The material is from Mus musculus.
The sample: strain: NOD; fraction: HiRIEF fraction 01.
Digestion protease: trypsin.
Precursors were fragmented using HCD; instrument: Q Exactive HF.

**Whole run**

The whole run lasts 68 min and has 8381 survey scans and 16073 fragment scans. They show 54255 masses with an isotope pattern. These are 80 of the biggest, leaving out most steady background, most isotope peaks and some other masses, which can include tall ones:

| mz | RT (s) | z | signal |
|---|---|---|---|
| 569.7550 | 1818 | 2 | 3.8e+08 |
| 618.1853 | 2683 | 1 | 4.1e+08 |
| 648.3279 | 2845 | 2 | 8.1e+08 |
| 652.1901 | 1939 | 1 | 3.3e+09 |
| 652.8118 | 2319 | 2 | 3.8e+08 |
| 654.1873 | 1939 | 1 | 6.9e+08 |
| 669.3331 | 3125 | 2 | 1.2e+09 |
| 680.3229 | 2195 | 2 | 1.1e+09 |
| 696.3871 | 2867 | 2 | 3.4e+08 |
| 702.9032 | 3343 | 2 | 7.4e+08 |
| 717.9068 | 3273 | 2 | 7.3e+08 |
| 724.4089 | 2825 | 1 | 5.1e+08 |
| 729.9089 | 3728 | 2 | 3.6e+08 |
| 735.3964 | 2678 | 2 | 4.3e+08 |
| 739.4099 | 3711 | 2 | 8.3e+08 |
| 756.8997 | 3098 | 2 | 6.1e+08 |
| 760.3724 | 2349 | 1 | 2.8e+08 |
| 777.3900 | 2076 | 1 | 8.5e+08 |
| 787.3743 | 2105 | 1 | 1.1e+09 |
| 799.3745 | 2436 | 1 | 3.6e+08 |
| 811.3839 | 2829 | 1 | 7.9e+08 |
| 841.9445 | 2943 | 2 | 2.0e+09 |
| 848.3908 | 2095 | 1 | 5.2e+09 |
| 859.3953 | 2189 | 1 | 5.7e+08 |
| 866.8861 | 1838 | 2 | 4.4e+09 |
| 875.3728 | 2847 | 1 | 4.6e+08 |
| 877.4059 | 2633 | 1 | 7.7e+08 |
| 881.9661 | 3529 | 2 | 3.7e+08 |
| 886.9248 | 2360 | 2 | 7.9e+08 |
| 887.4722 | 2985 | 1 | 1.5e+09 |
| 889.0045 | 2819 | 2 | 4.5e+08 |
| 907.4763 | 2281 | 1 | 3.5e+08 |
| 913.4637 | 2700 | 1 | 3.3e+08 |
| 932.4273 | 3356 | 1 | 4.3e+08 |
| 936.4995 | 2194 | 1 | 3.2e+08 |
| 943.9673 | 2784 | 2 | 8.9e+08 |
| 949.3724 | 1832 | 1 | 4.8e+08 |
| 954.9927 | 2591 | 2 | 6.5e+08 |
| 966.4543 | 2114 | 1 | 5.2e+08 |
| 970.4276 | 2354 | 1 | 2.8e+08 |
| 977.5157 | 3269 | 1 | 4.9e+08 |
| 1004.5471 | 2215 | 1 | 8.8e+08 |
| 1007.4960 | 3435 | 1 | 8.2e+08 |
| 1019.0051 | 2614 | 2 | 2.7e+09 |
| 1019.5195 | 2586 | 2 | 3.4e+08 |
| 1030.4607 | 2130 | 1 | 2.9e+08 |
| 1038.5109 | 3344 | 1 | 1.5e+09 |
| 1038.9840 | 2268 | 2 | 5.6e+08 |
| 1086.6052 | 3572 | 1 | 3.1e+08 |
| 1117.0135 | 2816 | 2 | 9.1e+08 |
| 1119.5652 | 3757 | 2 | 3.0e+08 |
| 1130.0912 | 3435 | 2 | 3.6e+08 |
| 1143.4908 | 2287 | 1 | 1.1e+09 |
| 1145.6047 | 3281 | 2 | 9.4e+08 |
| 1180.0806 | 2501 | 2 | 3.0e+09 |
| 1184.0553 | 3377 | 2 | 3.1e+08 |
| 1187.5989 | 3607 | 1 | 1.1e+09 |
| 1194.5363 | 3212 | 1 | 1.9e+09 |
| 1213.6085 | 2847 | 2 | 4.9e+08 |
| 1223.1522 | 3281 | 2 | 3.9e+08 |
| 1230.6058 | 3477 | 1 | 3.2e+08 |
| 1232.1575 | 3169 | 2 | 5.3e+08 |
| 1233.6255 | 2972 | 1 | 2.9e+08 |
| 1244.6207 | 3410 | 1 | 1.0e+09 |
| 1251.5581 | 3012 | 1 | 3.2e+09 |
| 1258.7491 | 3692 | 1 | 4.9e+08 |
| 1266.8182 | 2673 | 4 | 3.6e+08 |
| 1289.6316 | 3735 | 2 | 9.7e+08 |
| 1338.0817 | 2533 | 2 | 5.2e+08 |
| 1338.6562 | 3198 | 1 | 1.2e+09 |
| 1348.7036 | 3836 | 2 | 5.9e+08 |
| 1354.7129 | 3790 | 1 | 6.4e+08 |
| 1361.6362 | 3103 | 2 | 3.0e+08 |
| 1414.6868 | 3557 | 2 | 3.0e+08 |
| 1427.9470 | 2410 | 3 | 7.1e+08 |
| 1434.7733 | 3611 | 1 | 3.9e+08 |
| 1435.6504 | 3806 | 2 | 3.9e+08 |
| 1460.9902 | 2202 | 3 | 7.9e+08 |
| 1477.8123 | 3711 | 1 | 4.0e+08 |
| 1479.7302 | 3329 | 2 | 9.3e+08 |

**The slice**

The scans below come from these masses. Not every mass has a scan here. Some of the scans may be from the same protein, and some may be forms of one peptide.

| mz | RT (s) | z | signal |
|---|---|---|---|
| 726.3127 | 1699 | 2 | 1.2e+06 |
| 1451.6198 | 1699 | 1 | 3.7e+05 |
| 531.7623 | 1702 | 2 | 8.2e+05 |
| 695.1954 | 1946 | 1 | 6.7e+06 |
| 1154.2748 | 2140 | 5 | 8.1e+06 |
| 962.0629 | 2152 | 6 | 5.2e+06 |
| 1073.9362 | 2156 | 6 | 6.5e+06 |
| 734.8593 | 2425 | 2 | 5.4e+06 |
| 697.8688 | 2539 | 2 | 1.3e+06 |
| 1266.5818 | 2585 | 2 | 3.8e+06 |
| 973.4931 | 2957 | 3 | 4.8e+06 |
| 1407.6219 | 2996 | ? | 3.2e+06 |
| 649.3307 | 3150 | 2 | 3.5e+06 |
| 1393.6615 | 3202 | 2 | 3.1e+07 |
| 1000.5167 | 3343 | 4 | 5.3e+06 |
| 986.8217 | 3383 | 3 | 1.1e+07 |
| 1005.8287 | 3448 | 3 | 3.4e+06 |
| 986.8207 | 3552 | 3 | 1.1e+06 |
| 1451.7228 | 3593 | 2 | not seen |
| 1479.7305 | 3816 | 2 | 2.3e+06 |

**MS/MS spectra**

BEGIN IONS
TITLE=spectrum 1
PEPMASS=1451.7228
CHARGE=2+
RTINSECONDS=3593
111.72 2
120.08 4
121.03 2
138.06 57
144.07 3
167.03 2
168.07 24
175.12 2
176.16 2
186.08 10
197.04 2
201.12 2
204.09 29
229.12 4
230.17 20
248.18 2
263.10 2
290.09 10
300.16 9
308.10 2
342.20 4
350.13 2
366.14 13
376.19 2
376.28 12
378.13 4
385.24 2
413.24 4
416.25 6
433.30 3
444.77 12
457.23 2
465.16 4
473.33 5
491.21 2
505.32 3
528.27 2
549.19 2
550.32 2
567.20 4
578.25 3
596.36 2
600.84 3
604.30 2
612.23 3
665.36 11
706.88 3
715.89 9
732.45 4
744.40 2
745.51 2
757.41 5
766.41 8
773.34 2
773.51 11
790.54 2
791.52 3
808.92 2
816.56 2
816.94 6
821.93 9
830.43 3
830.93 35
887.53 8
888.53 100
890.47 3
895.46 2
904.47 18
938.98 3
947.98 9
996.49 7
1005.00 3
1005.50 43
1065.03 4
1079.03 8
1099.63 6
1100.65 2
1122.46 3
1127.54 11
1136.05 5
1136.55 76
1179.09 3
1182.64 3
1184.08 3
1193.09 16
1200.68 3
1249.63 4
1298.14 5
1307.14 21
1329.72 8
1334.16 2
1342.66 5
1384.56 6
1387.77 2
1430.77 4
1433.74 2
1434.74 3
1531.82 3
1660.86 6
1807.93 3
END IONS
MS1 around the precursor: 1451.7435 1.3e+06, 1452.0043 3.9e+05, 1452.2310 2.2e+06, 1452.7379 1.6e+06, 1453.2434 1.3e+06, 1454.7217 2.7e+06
Peak labels: F immonium 120.08; y2-H2O 201.12; internal-DL 229.12; intact tag 230.17; internal-DF 263.10; internal-LDA 300.16; internal-DLL 342.20; internal-FSD 350.13; internal-FDL 376.19; internal-DFD 378.13; internal-LLDA 413.24; b1 416.25; internal-DLLD 457.23; internal-SDFD 465.16; internal-DFDL 491.21; a2 745.51; b2 773.51; b10-H2O++ 821.93; b10++ 830.93; b3 888.53; b11-H2O++ 895.46; b11++ 904.47; b12-H2O++ 938.98; b12++ 947.98; b13-H2O++ 996.49; b13++ 1005.50; b14++ 1079.03; b5 1099.63; b15-H2O++ 1127.54; b15++ 1136.55; b16-H2O++ 1184.08; b16++ 1193.09; b6 1200.68; b17++ 1249.63; b18-H2O++ 1298.14; b18++ 1307.14; b7 1329.72; b19-NH3++ 1334.16; b19++ 1342.66; b8 1430.77; b9 1531.82; b10 1660.86; b11 1807.93
Matches:
  [+229.1629]-WK[+229.1629]DPNTETTEFSDFDLLDALS, probability 0.99

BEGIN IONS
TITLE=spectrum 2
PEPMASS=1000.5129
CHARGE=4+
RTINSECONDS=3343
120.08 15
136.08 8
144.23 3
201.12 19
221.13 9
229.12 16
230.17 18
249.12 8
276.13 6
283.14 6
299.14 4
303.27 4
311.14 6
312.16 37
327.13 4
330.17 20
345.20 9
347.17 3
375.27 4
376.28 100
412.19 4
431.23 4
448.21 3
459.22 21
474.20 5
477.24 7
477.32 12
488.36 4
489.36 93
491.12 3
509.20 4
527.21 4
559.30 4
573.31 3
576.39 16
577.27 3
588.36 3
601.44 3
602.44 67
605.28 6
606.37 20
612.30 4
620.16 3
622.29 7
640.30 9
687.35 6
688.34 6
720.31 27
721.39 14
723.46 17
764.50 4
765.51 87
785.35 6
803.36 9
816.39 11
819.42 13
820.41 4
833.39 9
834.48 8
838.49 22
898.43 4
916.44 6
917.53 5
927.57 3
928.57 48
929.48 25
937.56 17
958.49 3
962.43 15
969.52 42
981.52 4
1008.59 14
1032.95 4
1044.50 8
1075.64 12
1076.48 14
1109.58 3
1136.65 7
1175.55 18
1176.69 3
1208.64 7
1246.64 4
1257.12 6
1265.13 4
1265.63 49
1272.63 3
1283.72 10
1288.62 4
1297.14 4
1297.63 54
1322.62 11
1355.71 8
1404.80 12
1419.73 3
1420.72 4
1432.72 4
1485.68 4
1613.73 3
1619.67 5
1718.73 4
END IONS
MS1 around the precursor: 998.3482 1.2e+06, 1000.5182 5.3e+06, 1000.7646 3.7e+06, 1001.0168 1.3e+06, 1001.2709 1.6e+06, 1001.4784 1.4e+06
Peak labels: F immonium 120.08; intact tag 230.17; internal-FQA 347.17; y1 376.28; y2 489.36; y3 576.39; y4 723.46; y5 838.49; y6 937.56; y7 1008.59; y8 1136.65; y9 1283.72
Matches:
  [+229.1629]-SGLLLTLTQGEEAQEIDC[+57.0215]NDEAVFQAVDFSLK[+229.1629], probability 0.90

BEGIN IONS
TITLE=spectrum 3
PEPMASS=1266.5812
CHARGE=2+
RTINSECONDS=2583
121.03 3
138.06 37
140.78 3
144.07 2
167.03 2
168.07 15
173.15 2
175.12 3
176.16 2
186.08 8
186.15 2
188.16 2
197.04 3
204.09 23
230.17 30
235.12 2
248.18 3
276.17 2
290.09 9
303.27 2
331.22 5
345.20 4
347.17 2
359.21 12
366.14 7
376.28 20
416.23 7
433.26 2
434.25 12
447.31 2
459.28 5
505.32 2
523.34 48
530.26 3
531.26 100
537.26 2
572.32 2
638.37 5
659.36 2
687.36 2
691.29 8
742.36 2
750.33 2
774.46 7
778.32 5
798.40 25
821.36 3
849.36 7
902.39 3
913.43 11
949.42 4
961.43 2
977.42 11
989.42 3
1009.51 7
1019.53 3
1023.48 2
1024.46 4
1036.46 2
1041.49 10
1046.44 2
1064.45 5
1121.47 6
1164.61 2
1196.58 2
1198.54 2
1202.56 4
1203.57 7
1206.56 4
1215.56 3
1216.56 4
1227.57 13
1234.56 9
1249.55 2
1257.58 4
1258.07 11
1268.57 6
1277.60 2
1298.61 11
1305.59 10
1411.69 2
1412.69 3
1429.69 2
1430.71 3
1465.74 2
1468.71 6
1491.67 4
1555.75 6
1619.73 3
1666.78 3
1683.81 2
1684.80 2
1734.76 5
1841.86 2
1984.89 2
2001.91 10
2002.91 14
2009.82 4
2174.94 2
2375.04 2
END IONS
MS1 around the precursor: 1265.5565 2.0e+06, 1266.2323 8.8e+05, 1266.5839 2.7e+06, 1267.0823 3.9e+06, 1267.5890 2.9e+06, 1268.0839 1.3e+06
Peak labels: intact tag 230.17; a1 331.22; b1 359.21; y1 376.28; b2 416.23; y2 523.34; b3 531.26; y3 638.37; b4 691.29; a5 750.33; b5 778.32; y4 798.40; a6 821.36; b6 849.36; y5 913.43; a7 949.42; b7 977.42; y6-H2O 1023.48; y6-NH3 1024.46; a8 1036.46; y6 1041.49; b8-H2O 1046.44; b8 1064.45; b9 1121.47; a10 1206.56; b10-H2O 1216.56; y7 1227.57; b10 1234.56; parent-H2O++ 1257.58; parent-NH3++ 1258.07; a11 1277.60; y8 1298.61; b11 1305.59; y9 1411.69; y9 isotope 1412.69; y10 1468.71; b12 1491.67; y11 1555.75; b13 1619.73; y12-NH3 1666.78; y12 1683.81; y12 isotope 1684.80; b14 1734.76; y14 1841.86; y15-NH3 1984.89; y15 2001.91; y15 isotope 2002.91; b16 2009.82
Matches:
  [+229.1629]-EGN[+0.9840]C[+57.0215]SAQSGLAWQDC[+57.0215]DFK[+229.1629], probability 0.99

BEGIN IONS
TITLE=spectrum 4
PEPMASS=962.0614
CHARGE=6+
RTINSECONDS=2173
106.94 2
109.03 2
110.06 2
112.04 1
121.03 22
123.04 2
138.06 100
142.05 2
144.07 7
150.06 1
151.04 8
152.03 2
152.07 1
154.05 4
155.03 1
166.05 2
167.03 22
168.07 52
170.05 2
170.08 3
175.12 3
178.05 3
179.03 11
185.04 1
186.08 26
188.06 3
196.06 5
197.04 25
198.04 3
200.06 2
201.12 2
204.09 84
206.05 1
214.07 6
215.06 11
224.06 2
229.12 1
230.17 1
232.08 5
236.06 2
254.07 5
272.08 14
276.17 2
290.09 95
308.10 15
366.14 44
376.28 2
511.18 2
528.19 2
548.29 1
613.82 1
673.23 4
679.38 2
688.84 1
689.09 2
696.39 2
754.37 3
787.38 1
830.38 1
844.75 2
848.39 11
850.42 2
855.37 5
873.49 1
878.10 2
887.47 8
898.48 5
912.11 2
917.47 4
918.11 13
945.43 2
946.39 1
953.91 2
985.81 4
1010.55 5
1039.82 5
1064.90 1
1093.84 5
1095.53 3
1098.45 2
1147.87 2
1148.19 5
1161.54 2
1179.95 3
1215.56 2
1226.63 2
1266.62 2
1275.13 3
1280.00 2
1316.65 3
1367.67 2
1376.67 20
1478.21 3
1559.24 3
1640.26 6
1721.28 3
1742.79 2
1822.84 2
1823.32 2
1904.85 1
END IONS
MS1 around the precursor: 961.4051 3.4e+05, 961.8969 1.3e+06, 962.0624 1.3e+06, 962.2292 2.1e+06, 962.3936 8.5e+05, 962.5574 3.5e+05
Peak labels: nothing assigned
Matches: unidentified

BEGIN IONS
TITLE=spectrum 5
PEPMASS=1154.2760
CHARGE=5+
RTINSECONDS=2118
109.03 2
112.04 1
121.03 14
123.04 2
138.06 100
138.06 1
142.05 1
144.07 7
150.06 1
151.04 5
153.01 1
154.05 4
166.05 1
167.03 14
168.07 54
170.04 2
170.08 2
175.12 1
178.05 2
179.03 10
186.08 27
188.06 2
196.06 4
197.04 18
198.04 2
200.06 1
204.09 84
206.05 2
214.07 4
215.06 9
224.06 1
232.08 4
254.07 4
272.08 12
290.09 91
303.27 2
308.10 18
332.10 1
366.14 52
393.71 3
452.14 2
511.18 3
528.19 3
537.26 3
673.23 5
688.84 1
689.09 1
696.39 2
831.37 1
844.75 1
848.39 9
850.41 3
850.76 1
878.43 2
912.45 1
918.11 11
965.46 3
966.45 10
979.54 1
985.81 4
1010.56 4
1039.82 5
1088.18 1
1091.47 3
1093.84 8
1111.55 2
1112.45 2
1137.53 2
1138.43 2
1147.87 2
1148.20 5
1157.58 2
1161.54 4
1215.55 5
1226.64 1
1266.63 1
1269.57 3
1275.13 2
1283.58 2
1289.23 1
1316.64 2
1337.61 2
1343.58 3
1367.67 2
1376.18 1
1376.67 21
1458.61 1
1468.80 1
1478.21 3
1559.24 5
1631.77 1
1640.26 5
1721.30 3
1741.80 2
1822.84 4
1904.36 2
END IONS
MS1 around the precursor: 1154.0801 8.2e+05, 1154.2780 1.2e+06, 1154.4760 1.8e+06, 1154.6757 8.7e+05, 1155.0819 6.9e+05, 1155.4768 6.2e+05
Peak labels: ox HexNAc fragment 138.06; ox HexNAc fragment 144.07; ox HexNAc-2H2O 168.07; y1 175.12; ox HexNAc-H2O 186.08; ox HexNAc 204.09; ox NeuGc-H2O 290.09; ox NeuGc 308.10; ox HexHexNAc 366.14; ox Hex2HexNAc 528.19; b4 696.39; Y1+Fuc+++ 966.45; y8 1010.56; y10 1226.64; Y1++ 1376.18
Matches:
  [+229.1629]-HSIEHFNNNTDHSHLFTLR carrying about 3217 Da of N-glycan of unsettled composition, taking the precursor as the M+2 isotope peak, probability 0.90

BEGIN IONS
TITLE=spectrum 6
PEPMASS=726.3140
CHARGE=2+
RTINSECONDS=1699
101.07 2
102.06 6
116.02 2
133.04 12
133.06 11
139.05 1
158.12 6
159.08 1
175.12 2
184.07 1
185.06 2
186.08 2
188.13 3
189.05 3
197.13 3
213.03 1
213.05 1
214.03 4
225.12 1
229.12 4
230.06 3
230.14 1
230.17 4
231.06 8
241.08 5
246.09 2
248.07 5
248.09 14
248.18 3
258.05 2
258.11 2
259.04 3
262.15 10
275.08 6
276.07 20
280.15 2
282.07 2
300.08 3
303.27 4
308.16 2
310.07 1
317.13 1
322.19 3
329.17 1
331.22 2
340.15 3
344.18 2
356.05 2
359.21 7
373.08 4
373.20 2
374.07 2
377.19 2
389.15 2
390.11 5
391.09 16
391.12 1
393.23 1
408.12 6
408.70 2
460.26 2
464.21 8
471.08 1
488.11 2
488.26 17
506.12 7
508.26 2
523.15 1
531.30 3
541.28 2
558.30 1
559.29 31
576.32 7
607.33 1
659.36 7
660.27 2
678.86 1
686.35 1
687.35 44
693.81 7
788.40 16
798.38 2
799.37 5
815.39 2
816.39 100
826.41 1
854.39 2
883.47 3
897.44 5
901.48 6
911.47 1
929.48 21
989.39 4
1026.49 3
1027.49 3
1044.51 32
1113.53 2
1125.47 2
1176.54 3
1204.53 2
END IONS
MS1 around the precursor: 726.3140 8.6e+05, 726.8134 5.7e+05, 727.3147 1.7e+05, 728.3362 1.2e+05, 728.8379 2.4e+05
Peak labels: Q immonium 101.07; E immonium 102.06; C(cam) immonium 133.04; internal-ID 229.12; intact tag 230.17; y2-NH3 231.06; internal-DC[+57.0215]-CO 248.07; y2 248.09; internal-QE 258.11; internal-C[+57.0215]N 275.08; internal-DC[+57.0215] 276.07; a1 331.22; b1 359.21; internal-IDC[+57.0215] 389.15; y3-H2O 390.11; y3-NH3 391.09; y3 408.12; a2 460.26; b2 488.26; y4-NH3 506.12; y4 523.15; a3 531.30; b3-H2O 541.28; b3 559.29; a4 659.36; b4 687.35; a5 788.40; b5-H2O 798.38; b5-NH3 799.37; b5 816.39; a6 901.48; b6-H2O 911.47; b6 929.48; b7-H2O 1026.49; b7-NH3 1027.49; b7 1044.51; a8 1176.54; b8 1204.53
Matches:
  [+229.1629]-EEAQEIDC[+57.0215]ND, probability 0.99

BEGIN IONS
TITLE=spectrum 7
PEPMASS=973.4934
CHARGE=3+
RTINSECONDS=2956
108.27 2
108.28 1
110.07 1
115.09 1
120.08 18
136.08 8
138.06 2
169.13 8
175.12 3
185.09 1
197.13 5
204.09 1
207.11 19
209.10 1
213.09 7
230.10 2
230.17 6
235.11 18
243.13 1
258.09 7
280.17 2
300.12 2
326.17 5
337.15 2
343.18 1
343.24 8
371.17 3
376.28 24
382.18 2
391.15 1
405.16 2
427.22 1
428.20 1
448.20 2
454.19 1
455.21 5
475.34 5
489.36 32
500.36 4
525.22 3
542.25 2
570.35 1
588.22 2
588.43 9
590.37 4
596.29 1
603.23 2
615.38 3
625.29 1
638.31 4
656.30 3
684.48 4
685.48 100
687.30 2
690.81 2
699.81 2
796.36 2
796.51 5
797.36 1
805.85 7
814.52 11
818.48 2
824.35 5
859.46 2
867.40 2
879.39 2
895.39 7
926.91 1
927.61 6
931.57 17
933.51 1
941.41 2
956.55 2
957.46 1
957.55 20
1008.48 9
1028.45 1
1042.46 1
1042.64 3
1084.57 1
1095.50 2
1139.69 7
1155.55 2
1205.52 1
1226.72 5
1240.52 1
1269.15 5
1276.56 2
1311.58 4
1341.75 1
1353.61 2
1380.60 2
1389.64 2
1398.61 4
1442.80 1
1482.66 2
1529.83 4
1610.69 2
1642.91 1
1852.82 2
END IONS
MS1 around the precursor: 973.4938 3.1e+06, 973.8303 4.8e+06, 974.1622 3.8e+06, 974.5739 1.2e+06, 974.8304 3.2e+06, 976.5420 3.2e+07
Peak labels: H immonium 110.07; F immonium 120.08; Y immonium 136.08; internal-PV-CO 169.13; internal-SP 185.09; internal-PV 197.13; a2 207.11; internal-HA 209.10; internal-PD 213.09; internal-PC[+57.0215]-CO 230.10; intact tag 230.17; b2 235.11; internal-LE 243.13; internal-PC[+57.0215] 258.09; internal-DSP 300.12; internal-PDL 326.17; y4++ 343.24; internal-PC[+57.0215]I 371.17; y1 376.28; b3 382.18; internal-STDS 391.15; internal-FPC[+57.0215] 405.16; internal-PC[+57.0215]IG 428.20; internal-GC[+57.0215]VH 454.19; internal-PDLE 455.21; y2 489.36; y8++ 570.35; internal-PC[+57.0215]IGC[+57.0215] 588.22; y3 588.43; y4 685.48; internal-PC[+57.0215]IGC[+57.0215]V 687.30; y5-H2O 796.51; y5 814.52; y6 927.61; y7 1042.64; y8 1139.69; b10 1205.52; y9 1226.72; y21++ 1269.15; b11 1276.56; y10 1341.75; b12 1389.64; y11 1442.80; y12 1529.83; y13 1642.91
Matches:
  AYFPC[+57.0215]IGC[+57.0215]VHAISTDSPDLEPVLK[+229.1629], probability 0.99

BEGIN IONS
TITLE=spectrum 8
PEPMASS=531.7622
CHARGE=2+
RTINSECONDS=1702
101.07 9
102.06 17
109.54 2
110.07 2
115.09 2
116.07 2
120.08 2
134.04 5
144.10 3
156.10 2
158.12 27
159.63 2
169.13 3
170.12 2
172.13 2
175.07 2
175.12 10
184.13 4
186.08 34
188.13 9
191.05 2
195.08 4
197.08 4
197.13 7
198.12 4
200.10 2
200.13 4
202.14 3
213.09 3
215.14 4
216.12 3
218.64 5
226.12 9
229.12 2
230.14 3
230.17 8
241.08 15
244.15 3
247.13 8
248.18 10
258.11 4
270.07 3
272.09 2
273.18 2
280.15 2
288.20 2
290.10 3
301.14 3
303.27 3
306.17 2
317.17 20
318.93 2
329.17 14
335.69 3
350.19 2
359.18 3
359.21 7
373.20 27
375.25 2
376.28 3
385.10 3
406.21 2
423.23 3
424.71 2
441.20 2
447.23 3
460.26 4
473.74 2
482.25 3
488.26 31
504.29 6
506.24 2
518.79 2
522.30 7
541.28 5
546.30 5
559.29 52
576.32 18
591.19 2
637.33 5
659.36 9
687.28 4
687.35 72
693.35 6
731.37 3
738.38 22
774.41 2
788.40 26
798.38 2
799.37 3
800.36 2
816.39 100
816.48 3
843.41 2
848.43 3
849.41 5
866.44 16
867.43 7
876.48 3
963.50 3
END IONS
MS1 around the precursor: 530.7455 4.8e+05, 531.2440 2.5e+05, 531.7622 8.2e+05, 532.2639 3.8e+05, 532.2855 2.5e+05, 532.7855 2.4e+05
Compared with scan 6, the neutral mass is about 389.10 Da lighter. Recurring here: that scan's b1, b2, b3, b4 and b5. Moved by the same mass: that scan's y4 to 134.04 (y1 here).
Peak labels: Q immonium 101.07; E immonium 102.06; y1 134.04; y2-H2O 229.12; intact tag 230.17; y2 247.13; b1 359.21; a2 460.26; b2 488.26; b3-H2O 541.28; b3 559.29; a4 659.36; y6-NH3 687.28; b4 687.35; a5 788.40; b5-H2O 798.38; b5-NH3 799.37; b5 816.39
Matches:
  [+229.1629]-EEAQEID, probability 0.98

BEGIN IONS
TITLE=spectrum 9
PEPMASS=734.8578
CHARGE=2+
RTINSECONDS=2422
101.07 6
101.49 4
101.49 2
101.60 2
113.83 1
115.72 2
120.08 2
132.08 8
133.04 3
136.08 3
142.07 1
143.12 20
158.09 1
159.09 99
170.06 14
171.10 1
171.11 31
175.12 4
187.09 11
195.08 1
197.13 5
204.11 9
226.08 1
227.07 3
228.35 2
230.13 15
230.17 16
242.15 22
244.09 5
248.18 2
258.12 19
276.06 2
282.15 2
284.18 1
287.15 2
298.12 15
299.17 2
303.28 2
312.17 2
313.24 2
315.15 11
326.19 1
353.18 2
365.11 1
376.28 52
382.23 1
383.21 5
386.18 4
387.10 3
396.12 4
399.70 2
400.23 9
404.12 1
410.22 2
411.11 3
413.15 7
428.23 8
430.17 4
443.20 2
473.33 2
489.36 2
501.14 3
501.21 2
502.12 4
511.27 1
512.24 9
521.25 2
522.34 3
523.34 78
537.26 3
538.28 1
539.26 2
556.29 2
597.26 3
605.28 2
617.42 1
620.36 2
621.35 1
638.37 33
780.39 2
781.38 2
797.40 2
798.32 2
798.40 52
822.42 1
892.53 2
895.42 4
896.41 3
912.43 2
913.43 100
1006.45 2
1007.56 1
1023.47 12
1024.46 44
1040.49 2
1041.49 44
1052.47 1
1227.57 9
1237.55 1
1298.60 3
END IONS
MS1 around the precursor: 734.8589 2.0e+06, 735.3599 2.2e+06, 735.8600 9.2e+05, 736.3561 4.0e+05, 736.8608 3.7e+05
Relative to scan 3, this peptide measures about 1063.45 Da lighter. Recurring here: scan 3's y1, y2, y3, y4, y5, y6, y7 and y8. Moved by the same mass: scan 3's b10 to 171.11 (b2 here), b11 to 242.15 (b3 here), b12 to 428.23 (b4 here), b13 to 556.29 (b5 here).
Peak labels: Q immonium 101.07; F immonium 120.08; C(cam) immonium 133.04; a2 143.12; W immonium 159.09; b2 171.11; internal-AW-CO 230.13; intact tag 230.17; b3 242.15; internal-QD 244.09; internal-AW 258.12; internal-DC[+57.0215] 276.06; internal-WQ-CO 287.15; internal-WQ 315.15; y1 376.28; internal-AWQ 386.18; a4 400.23; internal-QDC[+57.0215] 404.12; b4-H2O 410.22; b4 428.23; internal-WQD 430.17; internal-AWQD 501.21; y6-H2O++ 512.24; y6++ 521.25; y2 523.34; b5-H2O 538.28; b5-NH3 539.26; b5 556.29; y7-H2O++ 605.28; y3-H2O 620.36; y3-NH3 621.35; y3 638.37; y4-H2O 780.39; y4-NH3 781.38; y4 798.40; y5-H2O 895.42; y5-NH3 896.41; y5 913.43; y6-H2O 1023.47; y6-NH3 1024.46; y6 1041.49; y7 1227.57; y8 1298.60
Matches:
  GLAWQDC[+57.0215]DFK[+229.1629], probability 0.99

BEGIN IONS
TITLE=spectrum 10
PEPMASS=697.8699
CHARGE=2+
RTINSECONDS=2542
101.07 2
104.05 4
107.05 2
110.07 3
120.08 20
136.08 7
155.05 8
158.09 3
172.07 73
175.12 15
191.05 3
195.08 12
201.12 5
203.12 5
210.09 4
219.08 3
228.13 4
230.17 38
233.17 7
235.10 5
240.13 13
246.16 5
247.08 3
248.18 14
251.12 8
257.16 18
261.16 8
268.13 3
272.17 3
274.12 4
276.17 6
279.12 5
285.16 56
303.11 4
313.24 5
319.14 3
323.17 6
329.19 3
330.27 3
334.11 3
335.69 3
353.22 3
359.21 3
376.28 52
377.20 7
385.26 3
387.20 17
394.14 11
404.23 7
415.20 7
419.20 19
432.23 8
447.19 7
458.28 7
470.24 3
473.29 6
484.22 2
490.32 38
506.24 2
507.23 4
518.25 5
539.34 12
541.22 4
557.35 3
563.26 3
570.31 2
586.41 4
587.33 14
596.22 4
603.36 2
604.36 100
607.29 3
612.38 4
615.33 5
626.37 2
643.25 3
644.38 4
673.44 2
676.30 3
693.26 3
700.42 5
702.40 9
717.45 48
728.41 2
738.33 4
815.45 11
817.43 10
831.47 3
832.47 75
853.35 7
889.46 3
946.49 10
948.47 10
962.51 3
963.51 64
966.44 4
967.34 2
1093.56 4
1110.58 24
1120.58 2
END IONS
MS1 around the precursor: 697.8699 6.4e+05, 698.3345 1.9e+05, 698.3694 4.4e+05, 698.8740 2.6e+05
Peak labels: M immonium 104.05; F immonium 120.08; b2-NH3 155.05; b2 172.07; internal-MD-CO 219.08; internal-NL 228.13; intact tag 230.17; internal-LF-CO 233.17; internal-MD 247.08; internal-FM-CO 251.12; a3 257.16; internal-LF 261.16; b3-NH3 268.13; internal-FM 279.12; b3 285.16; y1 376.28; internal-FMD 394.14; a4 404.23; b4-NH3 415.20; b4 432.23; y2-NH3 473.29; y2 490.32; internal-LFMD 507.23; b5 563.26; y3-NH3 587.33; y3 604.36; y4-NH3 700.42; y4 717.45; y5-NH3 815.45; y5 832.47; y6-NH3 946.49; y6 963.51; y7-NH3 1093.56; y7 1110.58
Matches:
  GNLFMDINNK[+229.1629], probability 0.99

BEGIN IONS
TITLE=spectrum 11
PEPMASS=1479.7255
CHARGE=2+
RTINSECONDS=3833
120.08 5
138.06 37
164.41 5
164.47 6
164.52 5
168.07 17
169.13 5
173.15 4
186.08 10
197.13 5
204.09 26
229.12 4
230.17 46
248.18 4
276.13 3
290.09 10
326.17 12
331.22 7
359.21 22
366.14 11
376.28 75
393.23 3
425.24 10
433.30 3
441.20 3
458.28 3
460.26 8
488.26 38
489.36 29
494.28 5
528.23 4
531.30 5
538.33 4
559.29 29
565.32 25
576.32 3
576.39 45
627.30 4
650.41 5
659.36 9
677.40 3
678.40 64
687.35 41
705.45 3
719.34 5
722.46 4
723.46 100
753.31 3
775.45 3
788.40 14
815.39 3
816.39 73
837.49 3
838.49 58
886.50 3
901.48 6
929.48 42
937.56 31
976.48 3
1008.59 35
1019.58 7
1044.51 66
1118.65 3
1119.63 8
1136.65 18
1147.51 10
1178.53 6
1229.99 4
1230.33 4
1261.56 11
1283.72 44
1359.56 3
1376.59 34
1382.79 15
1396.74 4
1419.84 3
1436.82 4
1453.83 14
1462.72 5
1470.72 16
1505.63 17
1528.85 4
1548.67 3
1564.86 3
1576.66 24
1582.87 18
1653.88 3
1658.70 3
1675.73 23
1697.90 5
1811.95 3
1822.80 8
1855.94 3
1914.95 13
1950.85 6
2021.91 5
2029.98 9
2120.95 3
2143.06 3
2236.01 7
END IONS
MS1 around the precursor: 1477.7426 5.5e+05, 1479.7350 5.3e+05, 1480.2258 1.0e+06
Relative to scan 2, this peptide measures about 1040.59 Da lighter. Shared peaks include that scan's y2, y3, y4, y5, y6, y7, y8 and y9.
Peak labels: F immonium 120.08; internal-ID 229.12; intact tag 230.17; internal-FQ 276.13; a1 331.22; b1 359.21; y1 376.28; a2 460.26; b2 488.26; y2 489.36; a3 531.30; b3 559.29; y3 576.39; a4 659.36; b4 687.35; y4-H2O 705.45; y4 723.46; a5 788.40; b5 816.39; y5 838.49; a6 901.48; b6 929.48; y6 937.56; y7 1008.59; b7 1044.51; y8-H2O 1118.65; y8-NH3 1119.63; y8 1136.65; b8 1147.51; b9 1261.56; y9 1283.72; b10-NH3 1359.56; b10 1376.59; y10 1382.79; y11 1453.83; parent-H2O++ 1470.72; b11 1505.63; a12 1548.67; y12-H2O 1564.86; b12 1576.66; y12 1582.87; b13-NH3 1658.70; b13 1675.73; y13 1697.90; y14 1811.95; b14 1822.80; y15 1914.95; b15 1950.85; b16 2021.91; y16 2029.98; b17 2120.95; y17 2143.06; b18 2236.01
Matches:
  [+229.1629]-EEAQEIDCNDEAVFQAVDFSLK[+229.1629], probability 0.99

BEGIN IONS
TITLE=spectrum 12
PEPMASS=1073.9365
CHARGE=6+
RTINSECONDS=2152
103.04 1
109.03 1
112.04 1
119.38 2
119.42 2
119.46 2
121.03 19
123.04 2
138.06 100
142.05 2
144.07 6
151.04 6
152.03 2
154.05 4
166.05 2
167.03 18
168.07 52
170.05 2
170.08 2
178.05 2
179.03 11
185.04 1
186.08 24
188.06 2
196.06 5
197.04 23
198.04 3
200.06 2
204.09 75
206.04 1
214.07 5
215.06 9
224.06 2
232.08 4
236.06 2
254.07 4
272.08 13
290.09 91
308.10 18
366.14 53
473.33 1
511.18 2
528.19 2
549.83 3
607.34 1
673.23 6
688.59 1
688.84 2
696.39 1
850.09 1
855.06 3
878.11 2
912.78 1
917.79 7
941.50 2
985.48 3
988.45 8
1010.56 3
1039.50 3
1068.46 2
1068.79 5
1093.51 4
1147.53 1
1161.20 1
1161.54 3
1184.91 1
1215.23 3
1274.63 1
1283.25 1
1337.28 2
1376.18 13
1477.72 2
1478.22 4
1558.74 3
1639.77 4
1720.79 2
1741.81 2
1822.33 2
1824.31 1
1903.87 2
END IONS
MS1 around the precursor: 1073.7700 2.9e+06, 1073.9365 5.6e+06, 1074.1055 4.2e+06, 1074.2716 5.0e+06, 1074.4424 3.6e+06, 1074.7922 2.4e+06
Peak labels: nothing assigned
Matches: unknown

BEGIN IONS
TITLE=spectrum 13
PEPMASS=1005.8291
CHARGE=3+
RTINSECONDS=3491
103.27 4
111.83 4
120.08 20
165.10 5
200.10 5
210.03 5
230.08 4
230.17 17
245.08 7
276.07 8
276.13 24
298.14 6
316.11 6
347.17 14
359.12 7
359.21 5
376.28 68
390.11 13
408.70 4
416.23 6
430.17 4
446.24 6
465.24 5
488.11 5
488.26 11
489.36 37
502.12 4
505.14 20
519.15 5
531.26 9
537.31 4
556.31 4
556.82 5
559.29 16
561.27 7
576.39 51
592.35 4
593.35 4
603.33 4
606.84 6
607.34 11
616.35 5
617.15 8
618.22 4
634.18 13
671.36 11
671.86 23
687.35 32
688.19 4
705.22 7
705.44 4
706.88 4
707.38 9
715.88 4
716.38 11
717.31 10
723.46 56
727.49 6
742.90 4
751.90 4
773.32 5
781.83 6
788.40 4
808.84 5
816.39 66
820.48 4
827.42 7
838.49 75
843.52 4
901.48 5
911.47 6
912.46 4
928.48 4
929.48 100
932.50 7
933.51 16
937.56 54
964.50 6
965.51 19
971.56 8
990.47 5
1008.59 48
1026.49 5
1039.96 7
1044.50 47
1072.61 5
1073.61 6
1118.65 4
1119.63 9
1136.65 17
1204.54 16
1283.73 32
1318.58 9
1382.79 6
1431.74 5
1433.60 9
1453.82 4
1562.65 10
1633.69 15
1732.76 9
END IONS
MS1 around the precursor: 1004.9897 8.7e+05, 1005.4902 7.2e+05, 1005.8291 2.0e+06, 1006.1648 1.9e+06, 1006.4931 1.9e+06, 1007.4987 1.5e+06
Compared with scan 11, the neutral mass is about 57.03 Da heavier. The peaks in common include scan 11's y4, y5, y6, y7, y8, y9, y10 and y11. Moved by the same mass: scan 11's b8 to 1204.54, b9 to 1318.58, b10 to 1433.60, b11 to 1562.65, b12 to 1633.69.
Peak labels: F immonium 120.08; internal-AQ 200.10; internal-ND 230.08; intact tag 230.17; internal-DE 245.08; internal-DC[+57.0215] 276.07; internal-FQ 276.13; internal-DEA 316.11; internal-FQA 347.17; internal-NDE 359.12; b1 359.21; y1 376.28; internal-DC[+57.0215]N 390.11; internal-AVFQ 446.24; b2 488.26; y2 489.36; internal-DC[+57.0215]ND 505.14; internal-C[+57.0215]NDE 519.15; b3 559.29; y3 576.39; b4 687.35; y4 723.46; a5 788.40; b5 816.39; y5-H2O 820.48; y5 838.49; a6 901.48; b6-H2O 911.47; b6-NH3 912.46; b6 929.48; y6 937.56; y7 1008.59; b7-H2O 1026.49; b7 1044.50; y8-H2O 1118.65; y8-NH3 1119.63; y8 1136.65; b8 1204.54; y9 1283.73; b9 1318.58; y10 1382.79; b10 1433.60; y11 1453.82; b11 1562.65; b12 1633.69; b13 1732.76
Matches:
  [+229.1629]-EEAQEIDC[+57.0215]NDEAVFQAVDFSLK[+229.1629], probability 0.99

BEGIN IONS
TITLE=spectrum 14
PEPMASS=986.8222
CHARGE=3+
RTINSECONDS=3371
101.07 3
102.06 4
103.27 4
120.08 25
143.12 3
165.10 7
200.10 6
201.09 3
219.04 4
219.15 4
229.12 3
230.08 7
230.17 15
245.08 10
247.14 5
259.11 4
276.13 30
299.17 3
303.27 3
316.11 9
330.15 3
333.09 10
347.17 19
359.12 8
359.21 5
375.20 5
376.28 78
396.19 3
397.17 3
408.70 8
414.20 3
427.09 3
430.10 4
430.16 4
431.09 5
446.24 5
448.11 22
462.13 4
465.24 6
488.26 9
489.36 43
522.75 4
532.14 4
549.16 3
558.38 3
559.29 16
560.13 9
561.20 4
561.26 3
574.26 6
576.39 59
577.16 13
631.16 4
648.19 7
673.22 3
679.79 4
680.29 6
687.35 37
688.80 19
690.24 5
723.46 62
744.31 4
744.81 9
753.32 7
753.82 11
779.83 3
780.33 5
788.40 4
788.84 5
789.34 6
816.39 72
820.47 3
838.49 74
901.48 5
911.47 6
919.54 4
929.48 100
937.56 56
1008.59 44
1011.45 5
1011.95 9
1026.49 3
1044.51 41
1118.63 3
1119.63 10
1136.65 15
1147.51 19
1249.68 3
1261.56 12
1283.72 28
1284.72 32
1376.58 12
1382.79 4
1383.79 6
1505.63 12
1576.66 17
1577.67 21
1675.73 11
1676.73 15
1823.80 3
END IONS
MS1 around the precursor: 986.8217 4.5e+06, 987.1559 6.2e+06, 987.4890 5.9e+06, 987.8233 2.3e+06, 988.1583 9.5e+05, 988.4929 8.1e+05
The same neutral mass as scan 11, at another charge, but 8 min earlier. Recurring here: scan 11's y3, y4, y5, y6, y7, y8, y9 and y10.
Peak labels: Q immonium 101.07; E immonium 102.06; F immonium 120.08; internal-AQ 200.10; internal-EA 201.09; internal-DC 219.04; internal-VF-CO 219.15; internal-ID 229.12; internal-ND 230.08; intact tag 230.17; internal-DE 245.08; internal-VF 247.14; internal-FQ 276.13; internal-QAV 299.17; internal-DEA 316.11; internal-DCN 333.09; internal-FQA 347.17; internal-NDE 359.12; b1 359.21; internal-VFQ 375.20; y1 376.28; internal-QAVD 414.20; internal-NDEA 430.16; internal-AVFQ 446.24; internal-DCND 448.11; internal-CNDE 462.13; b2 488.26; y2 489.36; y3-H2O 558.38; b3 559.29; y3 576.39; b4 687.35; y4 723.46; a5 788.40; b5 816.39; y5-H2O 820.47; y5 838.49; a6 901.48; b6-H2O 911.47; y6-H2O 919.54; b6 929.48; y6 937.56; y7 1008.59; b7-H2O 1026.49; b7 1044.51; y8-H2O 1118.63; y8-NH3 1119.63; y8 1136.65; b8 1147.51; b9 1261.56; y9 1283.72; y9 isotope 1284.72; b10 1376.58; y10 1382.79; y10 isotope 1383.79; b11 1505.63; b12 1576.66; b12 isotope 1577.67; b13 1675.73; b13 isotope 1676.73
Matches:
  [+229.1629]-EEAQEIDCNDEAVFQAVDFSLK[+229.1629], probability 0.99

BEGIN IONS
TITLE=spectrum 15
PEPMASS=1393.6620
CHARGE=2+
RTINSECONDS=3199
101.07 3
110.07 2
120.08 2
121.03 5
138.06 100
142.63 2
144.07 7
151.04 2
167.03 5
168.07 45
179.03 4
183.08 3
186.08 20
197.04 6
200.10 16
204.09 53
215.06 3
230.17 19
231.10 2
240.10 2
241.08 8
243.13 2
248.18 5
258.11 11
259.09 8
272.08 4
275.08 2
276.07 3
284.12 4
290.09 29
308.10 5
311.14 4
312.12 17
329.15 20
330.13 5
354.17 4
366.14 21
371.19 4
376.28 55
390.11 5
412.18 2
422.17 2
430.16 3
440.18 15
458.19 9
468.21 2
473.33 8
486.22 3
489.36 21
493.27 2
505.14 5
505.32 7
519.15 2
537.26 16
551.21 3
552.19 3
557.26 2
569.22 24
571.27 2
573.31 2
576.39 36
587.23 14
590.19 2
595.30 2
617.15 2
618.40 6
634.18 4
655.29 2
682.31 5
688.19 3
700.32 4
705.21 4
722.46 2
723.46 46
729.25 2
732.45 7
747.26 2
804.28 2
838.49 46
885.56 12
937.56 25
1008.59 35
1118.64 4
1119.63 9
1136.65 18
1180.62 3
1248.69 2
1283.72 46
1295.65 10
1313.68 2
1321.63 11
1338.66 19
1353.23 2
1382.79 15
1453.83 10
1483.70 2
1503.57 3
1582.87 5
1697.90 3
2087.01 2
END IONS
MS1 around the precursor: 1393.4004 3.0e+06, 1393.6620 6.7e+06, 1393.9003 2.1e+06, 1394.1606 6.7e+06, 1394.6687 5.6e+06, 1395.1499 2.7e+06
Compared with scan 11, this peptide measures about 172.13 Da lighter. Shared peaks include that scan's y6, y7, y8, y9, y10, y11, y12 and y13.
Peak labels: Q immonium 101.07; F immonium 120.08; internal-AQ 200.10; intact tag 230.17; a2 231.10; internal-QE-H2O 240.10; b2-H2O 241.08; internal-EI 243.13; internal-QE 258.11; b2 259.09; internal-C[+57.0215]N 275.08; internal-DC[+57.0215] 276.07; internal-EAQ-H2O 311.14; b3-H2O 312.12; internal-EAQ 329.15; b3 330.13; internal-QEI 371.19; y1 376.28; internal-DC[+57.0215]N 390.11; internal-NDEA 430.16; b4-H2O 440.18; b4 458.19; internal-QEID 486.22; y2 489.36; internal-DC[+57.0215]ND 505.14; internal-C[+57.0215]NDE 519.15; b5-H2O 569.22; y3 576.39; b5 587.23; b6-H2O 682.31; b6 700.32; y4 723.46; y5 838.49; y6 937.56; y7 1008.59; y8-H2O 1118.64; y8-NH3 1119.63; y8 1136.65; y9 1283.72; y10 1382.79; y11 1453.83; y12 1582.87; y13 1697.90; y16 2087.01
Matches:
  EEAQEIDC[+57.0215]NDEAVFQAVDFSLK[+229.1629], probability 0.99

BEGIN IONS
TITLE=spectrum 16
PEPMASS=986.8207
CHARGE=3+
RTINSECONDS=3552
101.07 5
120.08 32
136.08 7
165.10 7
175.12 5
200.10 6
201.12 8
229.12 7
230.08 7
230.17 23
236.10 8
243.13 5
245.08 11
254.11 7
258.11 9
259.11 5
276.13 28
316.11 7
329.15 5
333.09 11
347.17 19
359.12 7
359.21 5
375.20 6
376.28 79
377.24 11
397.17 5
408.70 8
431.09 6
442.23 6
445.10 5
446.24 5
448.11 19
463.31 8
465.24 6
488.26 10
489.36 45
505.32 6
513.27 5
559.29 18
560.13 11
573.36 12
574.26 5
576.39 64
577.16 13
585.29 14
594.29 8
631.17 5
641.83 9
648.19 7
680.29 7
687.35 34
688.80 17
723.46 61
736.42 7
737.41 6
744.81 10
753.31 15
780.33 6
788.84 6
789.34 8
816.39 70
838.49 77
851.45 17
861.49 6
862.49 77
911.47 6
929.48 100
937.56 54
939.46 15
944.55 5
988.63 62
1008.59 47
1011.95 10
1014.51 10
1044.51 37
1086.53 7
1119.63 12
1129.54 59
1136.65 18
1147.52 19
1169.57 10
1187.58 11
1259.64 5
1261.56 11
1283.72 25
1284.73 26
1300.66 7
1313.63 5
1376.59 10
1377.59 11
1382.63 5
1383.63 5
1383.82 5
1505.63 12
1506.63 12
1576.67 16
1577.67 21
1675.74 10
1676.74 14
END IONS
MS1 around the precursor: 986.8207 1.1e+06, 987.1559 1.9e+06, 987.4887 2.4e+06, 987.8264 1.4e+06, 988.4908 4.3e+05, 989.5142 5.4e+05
The same neutral mass as scan 11, at another charge, but 5 min earlier. Recurring here: that scan's y2, y3, y4, y5, y6, y7, y8 and y9.
Peak labels: Q immonium 101.07; F immonium 120.08; internal-AQ 200.10; internal-SL 201.12; internal-ID 229.12; internal-ND 230.08; intact tag 230.17; internal-EI 243.13; internal-DE 245.08; internal-QE 258.11; internal-FQ 276.13; internal-DEA 316.11; internal-EAQ 329.15; internal-DCN 333.09; internal-FQA 347.17; internal-NDE 359.12; b1 359.21; internal-VFQ 375.20; y1 376.28; internal-AQEI 442.23; internal-AVFQ 446.24; internal-DCND 448.11; b2 488.26; y2 489.36; b3 559.29; y3 576.39; b4 687.35; y4 723.46; b5 816.39; y5 838.49; b6-H2O 911.47; b6 929.48; y6 937.56; y7 1008.59; b7 1044.51; y8-NH3 1119.63; y8 1136.65; b8 1147.52; b9 1261.56; y9 1283.72; y9 isotope 1284.73; b10 1376.59; b10 isotope 1377.59; b11 1505.63; b11 isotope 1506.63; b12 1576.67; b12 isotope 1577.67; b13 1675.74; b13 isotope 1676.74
Matches:
  [+229.1629]-EEAQEIDCNDEAVFQAVDFSLK[+229.1629], probability 0.99

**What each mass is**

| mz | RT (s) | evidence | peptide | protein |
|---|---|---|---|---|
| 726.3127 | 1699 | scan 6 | [+229.1629]-EEAQEIDC[+57.0215]ND | Kng1 |
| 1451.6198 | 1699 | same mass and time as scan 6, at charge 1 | [+229.1629]-EEAQEIDC[+57.0215]ND | Kng1 |
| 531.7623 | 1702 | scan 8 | [+229.1629]-EEAQEID | Kng1 |
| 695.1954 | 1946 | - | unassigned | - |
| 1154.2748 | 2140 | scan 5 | [+229.1629]-HSIEHFNNNTDHSHLFTLR with an N-glycan of about 3217 Da, composition not settled, taking the precursor as the M+2 isotope peak | Kng1 |
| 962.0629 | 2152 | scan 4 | unassigned | - |
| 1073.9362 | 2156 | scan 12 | unassigned | - |
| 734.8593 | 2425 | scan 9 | GLAWQDC[+57.0215]DFK[+229.1629] | Kng1 |
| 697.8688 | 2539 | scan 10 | GNLFMDINNK[+229.1629] | Kng1 |
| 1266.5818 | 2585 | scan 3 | [+229.1629]-EGN[+0.9840]C[+57.0215]SAQSGLAWQDC[+57.0215]DFK[+229.1629] | Kng1 |
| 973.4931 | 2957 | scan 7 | AYFPC[+57.0215]IGC[+57.0215]VHAISTDSPDLEPVLK[+229.1629] | Kng1 |
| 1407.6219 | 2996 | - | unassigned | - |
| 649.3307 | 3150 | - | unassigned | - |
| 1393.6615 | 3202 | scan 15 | EEAQEIDC[+57.0215]NDEAVFQAVDFSLK[+229.1629] | Kng1 |
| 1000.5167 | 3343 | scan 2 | [+229.1629]-SGLLLTLTQGEEAQEIDC[+57.0215]NDEAVFQAVDFSLK[+229.1629] | Kng1 |
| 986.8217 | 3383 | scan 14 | [+229.1629]-EEAQEIDCNDEAVFQAVDFSLK[+229.1629] | Kng1 |
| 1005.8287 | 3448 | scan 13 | [+229.1629]-EEAQEIDC[+57.0215]NDEAVFQAVDFSLK[+229.1629] | Kng1 |
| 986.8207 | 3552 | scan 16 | [+229.1629]-EEAQEIDCNDEAVFQAVDFSLK[+229.1629] | Kng1 |
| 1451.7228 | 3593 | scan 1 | [+229.1629]-WK[+229.1629]DPNTETTEFSDFDLLDALS | a variant or close relative of Kng1 |
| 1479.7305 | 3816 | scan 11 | [+229.1629]-EEAQEIDCNDEAVFQAVDFSLK[+229.1629] | Kng1 |

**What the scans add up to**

- Scans 1, 2, 3, 5, 6, 7, 8, 9, 10, 11, 13, 14, 15 and 16: 10 peptides of Kininogen-1 (Kng1, O08677) or of its close relatives.